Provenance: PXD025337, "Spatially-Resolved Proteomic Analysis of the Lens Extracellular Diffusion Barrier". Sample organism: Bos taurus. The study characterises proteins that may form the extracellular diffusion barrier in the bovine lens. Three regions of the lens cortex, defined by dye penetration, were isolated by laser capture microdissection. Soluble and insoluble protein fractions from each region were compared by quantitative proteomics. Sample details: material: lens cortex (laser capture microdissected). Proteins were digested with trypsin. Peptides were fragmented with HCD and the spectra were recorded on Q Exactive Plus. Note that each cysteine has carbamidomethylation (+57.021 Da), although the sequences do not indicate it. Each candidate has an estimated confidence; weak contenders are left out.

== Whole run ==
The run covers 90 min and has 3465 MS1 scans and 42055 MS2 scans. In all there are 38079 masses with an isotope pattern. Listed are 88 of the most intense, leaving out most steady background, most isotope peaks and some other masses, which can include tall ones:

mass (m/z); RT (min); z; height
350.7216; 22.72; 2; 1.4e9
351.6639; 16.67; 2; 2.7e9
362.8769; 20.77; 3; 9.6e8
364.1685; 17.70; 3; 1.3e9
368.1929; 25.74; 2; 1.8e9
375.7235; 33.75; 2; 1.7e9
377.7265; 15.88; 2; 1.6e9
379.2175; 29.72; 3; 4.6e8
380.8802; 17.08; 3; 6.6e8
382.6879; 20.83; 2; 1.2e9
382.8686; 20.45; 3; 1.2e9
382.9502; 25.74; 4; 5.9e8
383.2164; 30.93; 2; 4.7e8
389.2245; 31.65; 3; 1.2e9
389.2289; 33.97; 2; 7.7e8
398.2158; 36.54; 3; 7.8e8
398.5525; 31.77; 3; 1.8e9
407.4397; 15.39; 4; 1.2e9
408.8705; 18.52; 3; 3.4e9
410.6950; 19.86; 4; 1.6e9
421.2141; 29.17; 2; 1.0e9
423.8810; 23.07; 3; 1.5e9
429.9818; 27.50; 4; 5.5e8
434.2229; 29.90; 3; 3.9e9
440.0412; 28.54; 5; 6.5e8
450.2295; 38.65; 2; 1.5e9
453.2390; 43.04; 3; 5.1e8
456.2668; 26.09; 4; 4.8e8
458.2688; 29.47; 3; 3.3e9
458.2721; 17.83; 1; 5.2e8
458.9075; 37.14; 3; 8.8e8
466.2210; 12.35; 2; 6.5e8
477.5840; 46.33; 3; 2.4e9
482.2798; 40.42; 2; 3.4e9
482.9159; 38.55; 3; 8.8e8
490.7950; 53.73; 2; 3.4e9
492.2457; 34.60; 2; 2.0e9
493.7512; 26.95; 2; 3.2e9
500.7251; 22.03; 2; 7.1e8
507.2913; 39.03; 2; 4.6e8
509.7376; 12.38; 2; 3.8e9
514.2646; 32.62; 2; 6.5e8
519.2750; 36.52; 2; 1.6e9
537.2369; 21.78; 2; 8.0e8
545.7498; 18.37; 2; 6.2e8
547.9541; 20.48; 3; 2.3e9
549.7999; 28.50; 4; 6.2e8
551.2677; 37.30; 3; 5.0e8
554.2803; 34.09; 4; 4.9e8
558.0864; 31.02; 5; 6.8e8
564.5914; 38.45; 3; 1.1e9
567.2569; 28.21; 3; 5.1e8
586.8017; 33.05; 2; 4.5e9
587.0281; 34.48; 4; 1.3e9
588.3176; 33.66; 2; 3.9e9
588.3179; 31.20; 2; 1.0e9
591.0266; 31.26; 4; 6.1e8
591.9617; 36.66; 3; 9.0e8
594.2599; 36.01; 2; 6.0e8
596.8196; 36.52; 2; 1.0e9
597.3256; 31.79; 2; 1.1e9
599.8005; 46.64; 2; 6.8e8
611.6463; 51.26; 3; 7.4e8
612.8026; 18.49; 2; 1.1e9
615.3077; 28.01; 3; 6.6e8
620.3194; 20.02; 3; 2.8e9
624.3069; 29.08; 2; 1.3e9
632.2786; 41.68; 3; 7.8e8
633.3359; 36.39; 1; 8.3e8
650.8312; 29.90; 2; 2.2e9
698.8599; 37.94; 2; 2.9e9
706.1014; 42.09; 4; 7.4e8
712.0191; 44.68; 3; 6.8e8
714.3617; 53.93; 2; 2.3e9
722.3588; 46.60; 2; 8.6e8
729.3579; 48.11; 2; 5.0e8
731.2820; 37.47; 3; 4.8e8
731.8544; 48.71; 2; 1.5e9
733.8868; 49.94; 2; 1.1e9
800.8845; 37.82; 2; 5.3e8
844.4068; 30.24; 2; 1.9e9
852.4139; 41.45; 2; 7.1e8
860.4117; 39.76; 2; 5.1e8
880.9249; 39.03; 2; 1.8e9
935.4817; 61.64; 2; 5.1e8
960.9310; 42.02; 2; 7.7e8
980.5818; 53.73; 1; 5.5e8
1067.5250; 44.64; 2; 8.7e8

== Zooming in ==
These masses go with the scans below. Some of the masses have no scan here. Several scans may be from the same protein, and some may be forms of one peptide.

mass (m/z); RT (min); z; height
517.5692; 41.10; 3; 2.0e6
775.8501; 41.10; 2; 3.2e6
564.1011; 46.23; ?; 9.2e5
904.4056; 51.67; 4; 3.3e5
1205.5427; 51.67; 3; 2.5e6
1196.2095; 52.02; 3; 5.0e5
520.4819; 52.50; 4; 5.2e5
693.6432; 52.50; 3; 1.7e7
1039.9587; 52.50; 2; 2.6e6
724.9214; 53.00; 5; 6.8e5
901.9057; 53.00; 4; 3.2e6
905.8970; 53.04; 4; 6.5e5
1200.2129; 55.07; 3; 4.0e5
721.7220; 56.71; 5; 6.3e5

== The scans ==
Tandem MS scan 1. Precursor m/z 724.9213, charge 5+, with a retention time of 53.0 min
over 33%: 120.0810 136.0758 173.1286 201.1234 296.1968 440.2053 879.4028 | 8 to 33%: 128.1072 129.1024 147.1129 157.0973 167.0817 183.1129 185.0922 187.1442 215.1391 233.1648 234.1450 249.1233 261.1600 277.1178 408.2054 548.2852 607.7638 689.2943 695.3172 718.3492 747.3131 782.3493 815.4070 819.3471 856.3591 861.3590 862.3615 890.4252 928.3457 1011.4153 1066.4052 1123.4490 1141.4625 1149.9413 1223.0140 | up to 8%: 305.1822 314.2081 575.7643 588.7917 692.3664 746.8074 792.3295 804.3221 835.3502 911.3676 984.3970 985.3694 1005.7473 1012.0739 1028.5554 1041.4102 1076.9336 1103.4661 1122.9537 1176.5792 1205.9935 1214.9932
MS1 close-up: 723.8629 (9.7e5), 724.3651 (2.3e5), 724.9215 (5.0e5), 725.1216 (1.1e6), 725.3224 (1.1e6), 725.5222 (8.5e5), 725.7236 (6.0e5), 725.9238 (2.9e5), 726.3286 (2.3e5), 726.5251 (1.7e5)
Peak labels:
y(1)	147.1129
y(2)	234.1450
y(3)	305.1822
y(5)	548.2852
y(6)	695.3172
y(7)	782.3493
y(8)	879.4028
y(8) 2+	440.2053
y(11)	1176.5792
y(11) 2+	588.7917
y(13) 2+	746.8074
y(14) 2+	804.3221
y(21) 3+	819.3471
b(2)	201.1234
b(3)	314.2081
b(8)	890.4252
b(20) 2+	1223.0140
y(1)-H2O	129.1024
y(7)-CH4SO	718.3492
y(8)-CH4SO	815.4070
y(8)-CH4SO 2+	408.2054
b(2)-H2O	183.1129
b(3)-H2O	296.1968
a(2)	173.1286
int PS-CO	157.0973
int PS-H2O	167.0817
int PS	185.0922
int TL-CO	187.1442
int TL	215.1391
int LF-CO	233.1648
int FE-CO	249.1233
int LF	261.1600
int FE	277.1178
imm. F	120.0810
imm. Y	136.0758
y(13) 2+ isotope	747.3131
Proposed peptides: {"VTLFEGENFQGCKFELNDDYPSLPSM(ox)GWASK, carrying a potassium ion in place of a proton (+37.956 Da) at an undetermined site": "90%"}
Protein: Beta-crystallin A2 (CRYBA2, P26444)

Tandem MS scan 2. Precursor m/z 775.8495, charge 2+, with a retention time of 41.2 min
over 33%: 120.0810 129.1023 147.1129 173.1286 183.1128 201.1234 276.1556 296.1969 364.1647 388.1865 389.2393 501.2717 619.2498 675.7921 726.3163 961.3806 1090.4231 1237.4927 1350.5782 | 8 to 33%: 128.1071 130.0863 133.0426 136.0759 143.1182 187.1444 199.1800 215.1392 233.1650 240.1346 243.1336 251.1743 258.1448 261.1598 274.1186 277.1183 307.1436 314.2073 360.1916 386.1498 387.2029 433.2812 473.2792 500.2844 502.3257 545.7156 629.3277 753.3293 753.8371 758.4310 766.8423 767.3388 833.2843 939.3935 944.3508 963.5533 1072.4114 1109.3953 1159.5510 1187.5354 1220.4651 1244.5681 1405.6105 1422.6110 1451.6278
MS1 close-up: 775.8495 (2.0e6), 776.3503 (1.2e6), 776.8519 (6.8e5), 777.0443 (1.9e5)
Relative to scan 1, the neutral mass is about 2069.89 Da lighter. The peaks in common include scan 1's b(2), b(3) and y(1).
Peak labels:
y(1)	147.1129
y(2)	307.1436
y(3)	364.1647
y(6)	753.3293
y(8)	961.3806
y(9)	1090.4231
y(9) 2+	545.7156
y(10)	1237.4927
y(10) 2+	619.2498
y(11)	1350.5782
y(11) 2+	675.7921
y(12)	1451.6278
y(12) 2+	726.3163
b(2)	201.1234
b(3)	314.2073
b(10)	1187.5354
y(1)-H2O	129.1023
y(1)-NH3	130.0863
y(8)-NH3	944.3508
y(9)-H2O	1072.4114
y(10)-NH3	1220.4651
b(2)-H2O	183.1128
b(3)-H2O	296.1969
b(6)-H2O	629.3277
a(2)	173.1286
parent-H2O 2+	766.8423
parent-NH3 2+	767.3388
int TL-CO	187.1444
int TL	215.1392
int LF-CO	233.1650
int LF	261.1598
int FE	277.1183
imm. F	120.0810
imm. C(cam)	133.0426
Proposed peptides: {"VTLFEGENFQGCK and a sodium ion in place of a proton (+21.982 Da), position not fixed by the fragments": "90%"}
Protein: Beta-crystallin A2 (CRYBA2, P26444)

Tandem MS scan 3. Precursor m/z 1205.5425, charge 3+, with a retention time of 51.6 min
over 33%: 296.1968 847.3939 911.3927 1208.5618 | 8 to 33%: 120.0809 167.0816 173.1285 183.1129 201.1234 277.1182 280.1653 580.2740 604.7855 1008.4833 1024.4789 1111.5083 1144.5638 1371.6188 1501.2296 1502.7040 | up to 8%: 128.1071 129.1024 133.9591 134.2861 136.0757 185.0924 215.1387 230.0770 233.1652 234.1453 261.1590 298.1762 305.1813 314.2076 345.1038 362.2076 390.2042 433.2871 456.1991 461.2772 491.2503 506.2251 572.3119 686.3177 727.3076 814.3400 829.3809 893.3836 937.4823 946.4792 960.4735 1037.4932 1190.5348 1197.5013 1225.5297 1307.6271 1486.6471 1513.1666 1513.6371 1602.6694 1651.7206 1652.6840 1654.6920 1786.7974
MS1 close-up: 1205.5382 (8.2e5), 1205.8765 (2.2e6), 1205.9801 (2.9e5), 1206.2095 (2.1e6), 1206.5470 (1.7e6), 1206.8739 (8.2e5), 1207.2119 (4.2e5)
Relative to scan 1, this peptide measures about 5.96 Da lighter. The peaks in common include that scan's b(2), b(3), y(2) and y(3).
Peak labels:
y(2)	234.1453
y(3)	305.1813
y(5)	580.2740
y(6)	727.3076
y(7)	814.3400
y(8)	911.3927
y(8) 2+	456.1991
y(9)	1024.4789
y(10)	1111.5083
y(11)	1208.5618
y(11) 2+	604.7855
y(12)	1371.6188
y(12) 2+	686.3177
y(13)	1486.6471
y(21) 2+	1225.5297
y(26) 2+	1513.1666
b(2)	201.1234
b(3)	314.2076
b(4)	461.2772
b(9)	1037.4932
b(14) 2+	829.3809
b(15)	1786.7974
y(1)-H2O	129.1024
y(4)-NH3	506.2251
y(8)-CH4SO	847.3939
y(8)-H2O	893.3836
y(9)-CH4SO	960.4735
y(11)-CH4SO	1144.5638
y(11)-H2O	1190.5348
y(12)-CH4SO	1307.6271
y(15)-CH4SO	1651.7206
b(2)-H2O	183.1129
b(3)-H2O	296.1968
b(5)-H2O	572.3119
a(2)	173.1285
int PS-H2O	167.0816
int PS	185.0924
int TL	215.1387
int ND	230.0770
int LF-CO	233.1652
int LF	261.1590
int FE	277.1182
int PSL-H2O	280.1653
int PSL	298.1762
int NDD	345.1038
int TLF	362.2076
int LFE	390.2042
int TLFE	491.2503
imm. F	120.0809
imm. Y	136.0757
Proposed peptides: {"VTLFEGENFQGCKFELNDDYPSLPSM(ox)GW(diox)ASK": "90%"}
Protein: Beta-crystallin A2 (CRYBA2, P26444)

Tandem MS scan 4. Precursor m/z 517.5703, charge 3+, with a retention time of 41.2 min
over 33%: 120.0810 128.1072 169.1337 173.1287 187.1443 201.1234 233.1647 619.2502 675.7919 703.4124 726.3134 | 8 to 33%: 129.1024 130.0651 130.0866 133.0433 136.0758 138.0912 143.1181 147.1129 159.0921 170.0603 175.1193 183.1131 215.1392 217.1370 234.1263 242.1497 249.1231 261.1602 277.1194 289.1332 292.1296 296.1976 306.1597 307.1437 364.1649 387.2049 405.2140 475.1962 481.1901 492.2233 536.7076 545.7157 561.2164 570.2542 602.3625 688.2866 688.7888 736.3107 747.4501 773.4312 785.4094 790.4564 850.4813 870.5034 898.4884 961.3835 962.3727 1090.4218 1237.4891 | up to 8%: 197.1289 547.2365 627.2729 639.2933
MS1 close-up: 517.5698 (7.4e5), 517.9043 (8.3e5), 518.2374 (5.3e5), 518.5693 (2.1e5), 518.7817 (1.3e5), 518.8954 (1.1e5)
Same neutral mass as scan 2, at another charge and at about the same time. The peaks in common include scan 2's y(3), y(8), y(9), y(9) 2+, y(10), y(10) 2+, y(11) 2+ and y(12) 2+.
Peak labels:
y(1)	147.1129
y(2)	307.1437
y(3)	364.1649
y(4)	492.2233
y(5)	639.2933
y(8)	961.3835
y(8) 2+	481.1901
y(9)	1090.4218
y(9) 2+	545.7157
y(10)	1237.4891
y(10) 2+	619.2502
y(11) 2+	675.7919
y(12) 2+	726.3134
b(2)	201.1234
y(1)-H2O	129.1024
y(1)-NH3	130.0866
y(2)-H2O	289.1332
y(4)-NH3	475.1962
y(6)-NH3	736.3107
y(9)-H2O 2+	536.7076
b(2)-H2O	183.1131
b(3)-H2O	296.1976
a(2)	173.1287
int TL-CO	187.1443
int TL-H2O	197.1289
int TL	215.1392
int LF-CO	233.1647
int FE-CO	249.1231
int LF	261.1602
int FE	277.1194
imm. F	120.0810
imm. C(cam)	133.0433
Proposed peptides: {"VTLFEGENFQGCK plus a sodium ion in place of a proton (+21.982 Da), site not determined": "90%"}
Protein: Beta-crystallin A2 (CRYBA2, P26444)

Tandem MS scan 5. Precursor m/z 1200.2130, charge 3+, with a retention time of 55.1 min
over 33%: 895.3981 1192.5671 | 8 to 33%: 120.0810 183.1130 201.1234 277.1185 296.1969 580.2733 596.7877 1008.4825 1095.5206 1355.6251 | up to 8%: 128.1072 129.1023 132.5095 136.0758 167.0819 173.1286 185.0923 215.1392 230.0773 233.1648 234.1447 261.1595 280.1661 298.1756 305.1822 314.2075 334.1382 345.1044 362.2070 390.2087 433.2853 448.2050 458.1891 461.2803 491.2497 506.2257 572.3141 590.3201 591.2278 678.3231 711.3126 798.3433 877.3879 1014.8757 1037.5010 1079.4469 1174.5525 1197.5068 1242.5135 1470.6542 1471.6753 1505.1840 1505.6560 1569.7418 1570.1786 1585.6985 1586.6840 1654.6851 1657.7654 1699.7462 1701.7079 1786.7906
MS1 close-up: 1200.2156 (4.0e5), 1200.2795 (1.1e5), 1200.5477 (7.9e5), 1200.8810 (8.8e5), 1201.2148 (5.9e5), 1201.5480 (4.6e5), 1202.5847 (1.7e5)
Relative to scan 3, this peptide measures about 15.99 Da lighter. Shared peaks include that scan's b(2), b(3), b(4), b(9), b(15), y(2), y(3) and y(5). Moved by the same mass, divided by the ion's charge: scan 3's y(6) to 711.3126, y(7) to 798.3433, y(8) to 895.3981, y(8) 2+ to 448.2050, y(9) to 1008.4825.
Peak labels:
y(2)	234.1447
y(3)	305.1822
y(5)	580.2733
y(6)	711.3126
y(7)	798.3433
y(8)	895.3981
y(8) 2+	448.2050
y(9)	1008.4825
y(10)	1095.5206
y(11)	1192.5671
y(11) 2+	596.7877
y(12)	1355.6251
y(12) 2+	678.3231
y(13)	1470.6542
y(14)	1585.6985
y(15)	1699.7462
b(2)	201.1234
b(3)	314.2075
b(4)	461.2803
b(5)	590.3201
b(9)	1037.5010
b(14)	1657.7654
b(15)	1786.7906
y(1)-H2O	129.1023
y(4)-NH3	506.2257
y(8)-H2O	877.3879
y(11)-H2O	1174.5525
b(2)-H2O	183.1130
b(3)-H2O	296.1969
b(5)-H2O	572.3141
a(2)	173.1286
int PS-H2O	167.0819
int PS	185.0923
int TL	215.1392
int ND	230.0773
int LF-CO	233.1648
int LF	261.1595
int FE	277.1185
int PSL-H2O	280.1661
int PSL	298.1756
int FEG	334.1382
int NDD	345.1044
int TLF	362.2070
int LNDD	458.1891
int TLFE	491.2497
int PSMGW(diox)	591.2278
imm. F	120.0810
imm. Y	136.0758
Proposed peptides: {"VTLFEGENFQGCKFELNDDYPSLPSMGW(diox)ASK": "90%"}
Protein: Beta-crystallin A2 (CRYBA2, P26444)

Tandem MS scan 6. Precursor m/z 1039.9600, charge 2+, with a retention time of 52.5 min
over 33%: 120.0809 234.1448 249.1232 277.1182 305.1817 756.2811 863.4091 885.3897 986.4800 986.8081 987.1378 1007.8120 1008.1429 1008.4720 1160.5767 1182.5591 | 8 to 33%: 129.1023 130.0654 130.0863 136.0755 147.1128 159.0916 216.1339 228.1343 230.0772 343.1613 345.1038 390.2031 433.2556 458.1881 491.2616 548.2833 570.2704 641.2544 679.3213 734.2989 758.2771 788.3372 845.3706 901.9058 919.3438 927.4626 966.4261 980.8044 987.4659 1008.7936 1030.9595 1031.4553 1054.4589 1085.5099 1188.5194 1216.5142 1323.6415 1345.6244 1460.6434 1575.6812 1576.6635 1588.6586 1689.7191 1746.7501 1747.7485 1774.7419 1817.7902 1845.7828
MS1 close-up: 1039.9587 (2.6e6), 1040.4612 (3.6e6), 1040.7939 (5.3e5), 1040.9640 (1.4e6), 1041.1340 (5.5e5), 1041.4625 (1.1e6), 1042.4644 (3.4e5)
Relative to scan 1, this peptide measures about 1541.66 Da lighter. Shared peaks include scan 1's y(1), y(2), y(3) and y(5).
Peak labels:
y(1)	147.1128
y(2)	234.1448
y(3)	305.1817
y(4)	491.2616
y(5)	548.2833
y(6)	679.3213
y(8)	863.4091
y(11)	1160.5767
y(12)	1323.6415
y(13)	1460.6434
y(14)	1575.6812
y(14) 2+	788.3372
y(15)	1689.7191
y(15) 2+	845.3706
y(16) 2+	901.9058
y(17) 2+	966.4261
b(2)	277.1182
b(3)	390.2031
b(6)	756.2811
b(7)	919.3438
b(10)	1216.5142
b(14)	1588.6586
b(15)	1774.7419
b(16)	1845.7828
y(1)-H2O	129.1023
y(1)-NH3	130.0863
y(2)-H2O	216.1339
a(2)	249.1232
a(10)	1188.5194
a(15)	1746.7501
a(16)	1817.7902
parent-H2O 2+	1030.9595
parent-NH3 2+	1031.4553
int LN	228.1343
int ND	230.0772
int LND	343.1613
imm. F	120.0809
imm. Y	136.0755
imm. W	159.0916
a(15) isotope	1747.7485
Proposed peptides: {"FELNDDYPSLPSMGWASK + a sodium ion in place of a proton (+21.982 Da) (site open)": "90%"}
Protein: Beta-crystallin A2 (CRYBA2, P26444)

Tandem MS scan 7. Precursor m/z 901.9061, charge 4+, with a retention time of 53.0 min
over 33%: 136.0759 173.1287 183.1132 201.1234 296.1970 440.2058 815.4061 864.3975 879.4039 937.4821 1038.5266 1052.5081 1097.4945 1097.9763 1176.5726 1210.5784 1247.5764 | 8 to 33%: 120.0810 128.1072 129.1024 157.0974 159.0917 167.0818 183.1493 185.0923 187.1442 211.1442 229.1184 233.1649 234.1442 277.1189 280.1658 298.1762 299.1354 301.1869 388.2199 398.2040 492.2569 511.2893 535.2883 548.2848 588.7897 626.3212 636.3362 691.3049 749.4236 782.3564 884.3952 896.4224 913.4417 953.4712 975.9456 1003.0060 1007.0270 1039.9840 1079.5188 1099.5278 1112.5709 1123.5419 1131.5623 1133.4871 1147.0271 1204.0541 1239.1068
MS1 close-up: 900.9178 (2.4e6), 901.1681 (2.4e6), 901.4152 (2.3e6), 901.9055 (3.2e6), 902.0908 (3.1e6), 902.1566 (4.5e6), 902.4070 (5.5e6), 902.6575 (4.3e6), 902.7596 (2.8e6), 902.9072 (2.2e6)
Peak labels:
y(2)	234.1442
y(5)	548.2848
y(7)	782.3564
y(8)	879.4039
y(8) 2+	440.2058
y(10)	1079.5188
y(11)	1176.5726
y(11) 2+	588.7897
b(2)	201.1234
b(19) 2+	1133.4871
y(1)-H2O	129.1024
y(8)-CH4SO	815.4061
y(11)-CH4SO	1112.5709
b(2)-H2O	183.1132
b(3)-H2O	296.1970
a(2)	173.1287
int PSL-H2O	280.1658
int PSL	298.1762
imm. F	120.0810
imm. Y	136.0759
imm. W	159.0917
Proposed peptides: {"VTLFEGENFQGCKFELNDDYPSLPSM(ox)GWASK, carrying a sodium ion in place of a proton (+21.982 Da) at an undetermined site": "40%"}
Protein: Beta-crystallin A2 (CRYBA2, P26444), if the peptide is right

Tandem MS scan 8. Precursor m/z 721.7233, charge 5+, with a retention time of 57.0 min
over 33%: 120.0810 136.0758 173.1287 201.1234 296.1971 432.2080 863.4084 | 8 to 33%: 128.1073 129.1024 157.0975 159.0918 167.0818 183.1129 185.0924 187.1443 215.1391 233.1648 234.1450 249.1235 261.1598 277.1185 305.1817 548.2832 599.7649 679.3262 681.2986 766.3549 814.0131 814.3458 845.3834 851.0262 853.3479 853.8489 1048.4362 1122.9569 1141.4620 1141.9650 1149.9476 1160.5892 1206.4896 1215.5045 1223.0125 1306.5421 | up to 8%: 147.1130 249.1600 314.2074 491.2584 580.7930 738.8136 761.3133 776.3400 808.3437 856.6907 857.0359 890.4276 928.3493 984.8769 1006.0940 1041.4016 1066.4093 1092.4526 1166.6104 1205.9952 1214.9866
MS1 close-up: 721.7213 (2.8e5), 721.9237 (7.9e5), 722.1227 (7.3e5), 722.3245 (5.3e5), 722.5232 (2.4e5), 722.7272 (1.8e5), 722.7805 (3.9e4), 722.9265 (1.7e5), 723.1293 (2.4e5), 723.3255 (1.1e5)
Against scan 1, the neutral mass is about 15.99 Da lighter. Shared peaks include scan 1's b(2), b(3), b(8), b(20) 2+, y(1), y(2), y(3) and y(5). Shifted by that mass, divided by the ion's charge: that scan's y(6) to 679.3262, y(7) to 766.3549, y(8) to 863.4084, y(8) 2+ to 432.2080, y(11) to 1160.5892.
Peak labels:
y(1)	147.1130
y(2)	234.1450
y(3)	305.1817
y(4)	491.2584
y(5)	548.2832
y(6)	679.3262
y(7)	766.3549
y(8)	863.4084
y(8) 2+	432.2080
y(11)	1160.5892
y(11) 2+	580.7930
y(13) 2+	738.8136
y(15) 2+	853.3479
y(21) 3+	814.0131
b(2)	201.1234
b(3)	314.2074
b(8)	890.4276
b(20) 2+	1223.0125
y(1)-H2O	129.1024
b(2)-H2O	183.1129
b(3)-H2O	296.1971
b(22)-NH3 2+	1306.5421
a(2)	173.1287
int PS-CO	157.0975
int PS-H2O	167.0818
int PS	185.0924
int TL-CO	187.1443
int TL	215.1391
int LF-CO	233.1648
int FE-CO	249.1235
int LF	261.1598
int FE	277.1185
imm. F	120.0810
imm. Y	136.0758
imm. W	159.0918
y(21) 3+ isotope	814.3458
y(15) 2+ isotope	853.8489
Proposed peptides: {"VTLFEGENFQGCKFELNDDYPSLPSMGWASK with a potassium ion in place of a proton (+37.956 Da); the site is not settled": "90%"}
Protein: Beta-crystallin A2 (CRYBA2, P26444)

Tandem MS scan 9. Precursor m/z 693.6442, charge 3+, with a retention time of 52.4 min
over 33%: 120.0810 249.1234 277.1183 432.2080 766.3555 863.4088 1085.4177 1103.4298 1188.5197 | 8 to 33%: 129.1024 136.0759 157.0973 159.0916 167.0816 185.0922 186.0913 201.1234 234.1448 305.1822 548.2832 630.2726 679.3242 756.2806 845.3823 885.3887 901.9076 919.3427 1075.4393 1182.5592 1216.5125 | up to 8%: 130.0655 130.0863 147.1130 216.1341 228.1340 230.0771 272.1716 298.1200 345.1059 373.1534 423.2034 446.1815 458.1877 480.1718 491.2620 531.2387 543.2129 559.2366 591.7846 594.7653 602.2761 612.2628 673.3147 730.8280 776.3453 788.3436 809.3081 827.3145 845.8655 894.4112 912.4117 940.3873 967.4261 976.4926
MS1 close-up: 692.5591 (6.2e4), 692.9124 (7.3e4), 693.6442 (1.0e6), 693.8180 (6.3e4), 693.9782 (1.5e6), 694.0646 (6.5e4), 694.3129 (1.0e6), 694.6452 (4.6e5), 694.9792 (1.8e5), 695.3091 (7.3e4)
Same neutral mass as scan 6, at another charge and at about the same time. Shared peaks include that scan's y(2), y(3), y(4), y(5), y(6), y(8), y(14) 2+ and y(16) 2+.
Peak labels:
y(1)	147.1130
y(2)	234.1448
y(3)	305.1822
y(4)	491.2620
y(5)	548.2832
y(6)	679.3242
y(7)	766.3555
y(8)	863.4088
y(8) 2+	432.2080
y(9)	976.4926
y(13) 2+	730.8280
y(14) 2+	788.3436
y(16) 2+	901.9076
b(2)	277.1183
b(6)	756.2806
b(7)	919.3427
b(9)	1103.4298
b(10)	1216.5125
y(1)-H2O	129.1024
y(1)-NH3	130.0863
y(2)-H2O	216.1341
y(8)-H2O 2+	423.2034
b(9)-H2O	1085.4177
a(2)	249.1234
a(9)	1075.4393
a(10)	1188.5197
int PS-CO	157.0973
int PS-H2O	167.0816
int PS	185.0922
int SL	201.1234
int LN	228.1340
int ND	230.0771
int PSMG	373.1534
int LNDD(na)	480.1718
int PSMGW	559.2366
int PSMGWA	630.2726
imm. F	120.0810
imm. Y	136.0759
imm. W	159.0916
Proposed peptides: {"FELNDDYPSLPSMGWASK + a sodium ion in place of a proton (+21.982 Da) (site open)": "90%"}
Protein: Beta-crystallin A2 (CRYBA2, P26444)

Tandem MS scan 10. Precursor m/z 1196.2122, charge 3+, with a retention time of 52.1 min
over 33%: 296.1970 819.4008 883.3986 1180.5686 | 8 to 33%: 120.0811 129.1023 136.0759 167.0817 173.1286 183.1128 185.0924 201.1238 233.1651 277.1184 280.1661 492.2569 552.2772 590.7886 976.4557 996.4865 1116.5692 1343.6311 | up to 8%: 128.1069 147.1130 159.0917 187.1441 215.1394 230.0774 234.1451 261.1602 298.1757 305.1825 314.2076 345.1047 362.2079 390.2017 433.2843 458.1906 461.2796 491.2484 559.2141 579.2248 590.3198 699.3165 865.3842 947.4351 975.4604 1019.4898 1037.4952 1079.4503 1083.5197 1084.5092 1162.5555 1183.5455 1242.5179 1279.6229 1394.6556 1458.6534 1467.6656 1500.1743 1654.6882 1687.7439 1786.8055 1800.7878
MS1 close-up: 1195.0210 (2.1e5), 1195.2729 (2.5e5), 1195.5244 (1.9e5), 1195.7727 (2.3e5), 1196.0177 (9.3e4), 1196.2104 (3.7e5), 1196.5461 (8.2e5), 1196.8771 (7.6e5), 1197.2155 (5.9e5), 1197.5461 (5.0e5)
Compared with scan 3, the neutral mass is about 27.99 Da lighter. Shared peaks include that scan's b(2), b(3), b(4), b(9), b(15), y(2) and y(3). Moved by the same mass: scan 3's y(5) to 552.2772, y(6) to 699.3165, y(8) to 883.3986, y(9) to 996.4865, y(10) to 1083.5197.
Peak labels:
y(1)	147.1130
y(2)	234.1451
y(3)	305.1825
y(5)	552.2772
y(6)	699.3165
y(8)	883.3986
y(9)	996.4865
y(10)	1083.5197
y(11)	1180.5686
y(11) 2+	590.7886
y(12)	1343.6311
y(13)	1458.6534
y(15)	1687.7439
b(2)	201.1238
b(3)	314.2076
b(4)	461.2796
b(5)	590.3198
b(9)	1037.4952
b(15)	1786.8055
y(1)-H2O	129.1023
y(8)-CH4SO	819.4008
y(8)-H2O	865.3842
y(11)-CH4SO	1116.5692
y(11)-H2O	1162.5555
y(13)-CH4SO	1394.6556
b(2)-H2O	183.1128
b(3)-H2O	296.1970
b(9)-H2O	1019.4898
a(2)	173.1286
a(4)	433.2843
int PS-H2O	167.0817
int PS	185.0924
int TL-CO	187.1441
int TL	215.1394
int ND	230.0774
int LF-CO	233.1651
int LF	261.1602
int FE	277.1184
int PSL-H2O	280.1661
int PSL	298.1757
int NDD	345.1047
int TLF	362.2079
int LFE	390.2017
int LNDD	458.1906
int TLFE	491.2484
int PSM(ox)GW(kyn)	579.2248
imm. F	120.0811
imm. Y	136.0759
imm. W	159.0917
Proposed peptides: {"VTLFEGENFQGCKFELNDDYPSLPSM(ox)GW(kyn)ASK": "85%"}
Protein: Beta-crystallin A2 (CRYBA2, P26444)

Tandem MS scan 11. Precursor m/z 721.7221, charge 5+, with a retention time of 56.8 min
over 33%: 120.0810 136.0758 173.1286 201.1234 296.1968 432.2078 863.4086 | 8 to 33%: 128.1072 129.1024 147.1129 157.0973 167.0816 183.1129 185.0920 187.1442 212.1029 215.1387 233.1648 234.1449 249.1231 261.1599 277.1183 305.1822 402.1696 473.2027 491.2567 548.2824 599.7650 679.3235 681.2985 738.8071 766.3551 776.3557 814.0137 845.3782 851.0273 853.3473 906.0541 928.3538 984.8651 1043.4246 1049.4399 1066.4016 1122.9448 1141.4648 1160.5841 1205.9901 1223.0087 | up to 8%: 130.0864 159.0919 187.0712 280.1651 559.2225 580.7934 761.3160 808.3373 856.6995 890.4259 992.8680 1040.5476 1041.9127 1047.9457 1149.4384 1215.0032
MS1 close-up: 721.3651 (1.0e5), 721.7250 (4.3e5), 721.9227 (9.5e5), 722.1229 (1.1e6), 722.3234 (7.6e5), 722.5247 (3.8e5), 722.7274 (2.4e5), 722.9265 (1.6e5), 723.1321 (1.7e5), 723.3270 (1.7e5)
Same precursor as scan 8 and at about the same time. Recurring here: that scan's y(6), y(7), y(8), y(8) 2+, y(11), y(11) 2+, y(15) 2+ and y(21) 3+.
Peak labels:
y(1)	147.1129
y(2)	234.1449
y(3)	305.1822
y(4)	491.2567
y(5)	548.2824
y(6)	679.3235
y(7)	766.3551
y(8)	863.4086
y(8) 2+	432.2078
y(11)	1160.5841
y(11) 2+	580.7934
y(15) 2+	853.3473
y(18) 2+	1047.9457
y(21) 3+	814.0137
y(22) 3+	856.6995
b(2)	201.1234
b(8)	890.4259
b(20) 2+	1223.0087
y(1)-H2O	129.1024
y(1)-NH3	130.0864
b(2)-H2O	183.1129
b(3)-H2O	296.1968
a(2)	173.1286
int PS-CO	157.0973
int PS-H2O	167.0816
int PS	185.0920
int EG	187.0712
int TL-CO	187.1442
int TL	215.1387
int LF-CO	233.1648
int FE-CO	249.1231
int LF	261.1599
int FE	277.1183
imm. F	120.0810
imm. Y	136.0758
imm. W	159.0919
Proposed peptides: {"VTLFEGENFQGCKFELNDDYPSLPSMGWASK, carrying a potassium ion in place of a proton (+37.956 Da) at an undetermined site": "90%"}
Protein: Beta-crystallin A2 (CRYBA2, P26444)

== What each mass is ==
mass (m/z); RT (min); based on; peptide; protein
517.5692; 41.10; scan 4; VTLFEGENFQGCK, carrying a sodium ion in place of a proton (+21.982 Da) at an undetermined site; CRYBA2
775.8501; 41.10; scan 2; VTLFEGENFQGCK + a sodium ion in place of a proton (+21.982 Da) (site open); CRYBA2
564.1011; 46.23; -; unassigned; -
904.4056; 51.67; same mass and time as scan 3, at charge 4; VTLFEGENFQGCKFELNDDYPSLPSM(ox)GW(diox)ASK; CRYBA2
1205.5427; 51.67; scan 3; VTLFEGENFQGCKFELNDDYPSLPSM(ox)GW(diox)ASK; CRYBA2
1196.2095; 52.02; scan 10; VTLFEGENFQGCKFELNDDYPSLPSM(ox)GW(kyn)ASK; CRYBA2
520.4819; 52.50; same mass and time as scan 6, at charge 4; FELNDDYPSLPSMGWASK, carrying a sodium ion in place of a proton (+21.982 Da) at an undetermined site; CRYBA2
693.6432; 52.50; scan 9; FELNDDYPSLPSMGWASK plus a sodium ion in place of a proton (+21.982 Da), site not determined; CRYBA2
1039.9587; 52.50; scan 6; FELNDDYPSLPSMGWASK with a sodium ion in place of a proton (+21.982 Da); the site is not settled; CRYBA2
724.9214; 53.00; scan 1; VTLFEGENFQGCKFELNDDYPSLPSM(ox)GWASK, carrying a potassium ion in place of a proton (+37.956 Da) at an undetermined site; CRYBA2
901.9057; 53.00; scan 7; VTLFEGENFQGCKFELNDDYPSLPSM(ox)GWASK + a sodium ion in place of a proton (+21.982 Da) (site open) (only a guess); CRYBA2, if the peptide is right
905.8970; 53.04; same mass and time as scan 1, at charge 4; VTLFEGENFQGCKFELNDDYPSLPSM(ox)GWASK, carrying a potassium ion in place of a proton (+37.956 Da) at an undetermined site; CRYBA2
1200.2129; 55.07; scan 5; VTLFEGENFQGCKFELNDDYPSLPSMGW(diox)ASK; CRYBA2
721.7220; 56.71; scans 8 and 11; VTLFEGENFQGCKFELNDDYPSLPSMGWASK plus a potassium ion in place of a proton (+37.956 Da), site not determined; CRYBA2

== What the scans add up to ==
- Scans 1, 2, 3, 4, 5, 6, 8, 9, 10 and 11: 3 peptides of Beta-crystallin A2 (CRYBA2, P26444). These scans cover residues 108-138 of its 197 residues. Scan 7 may belong here too.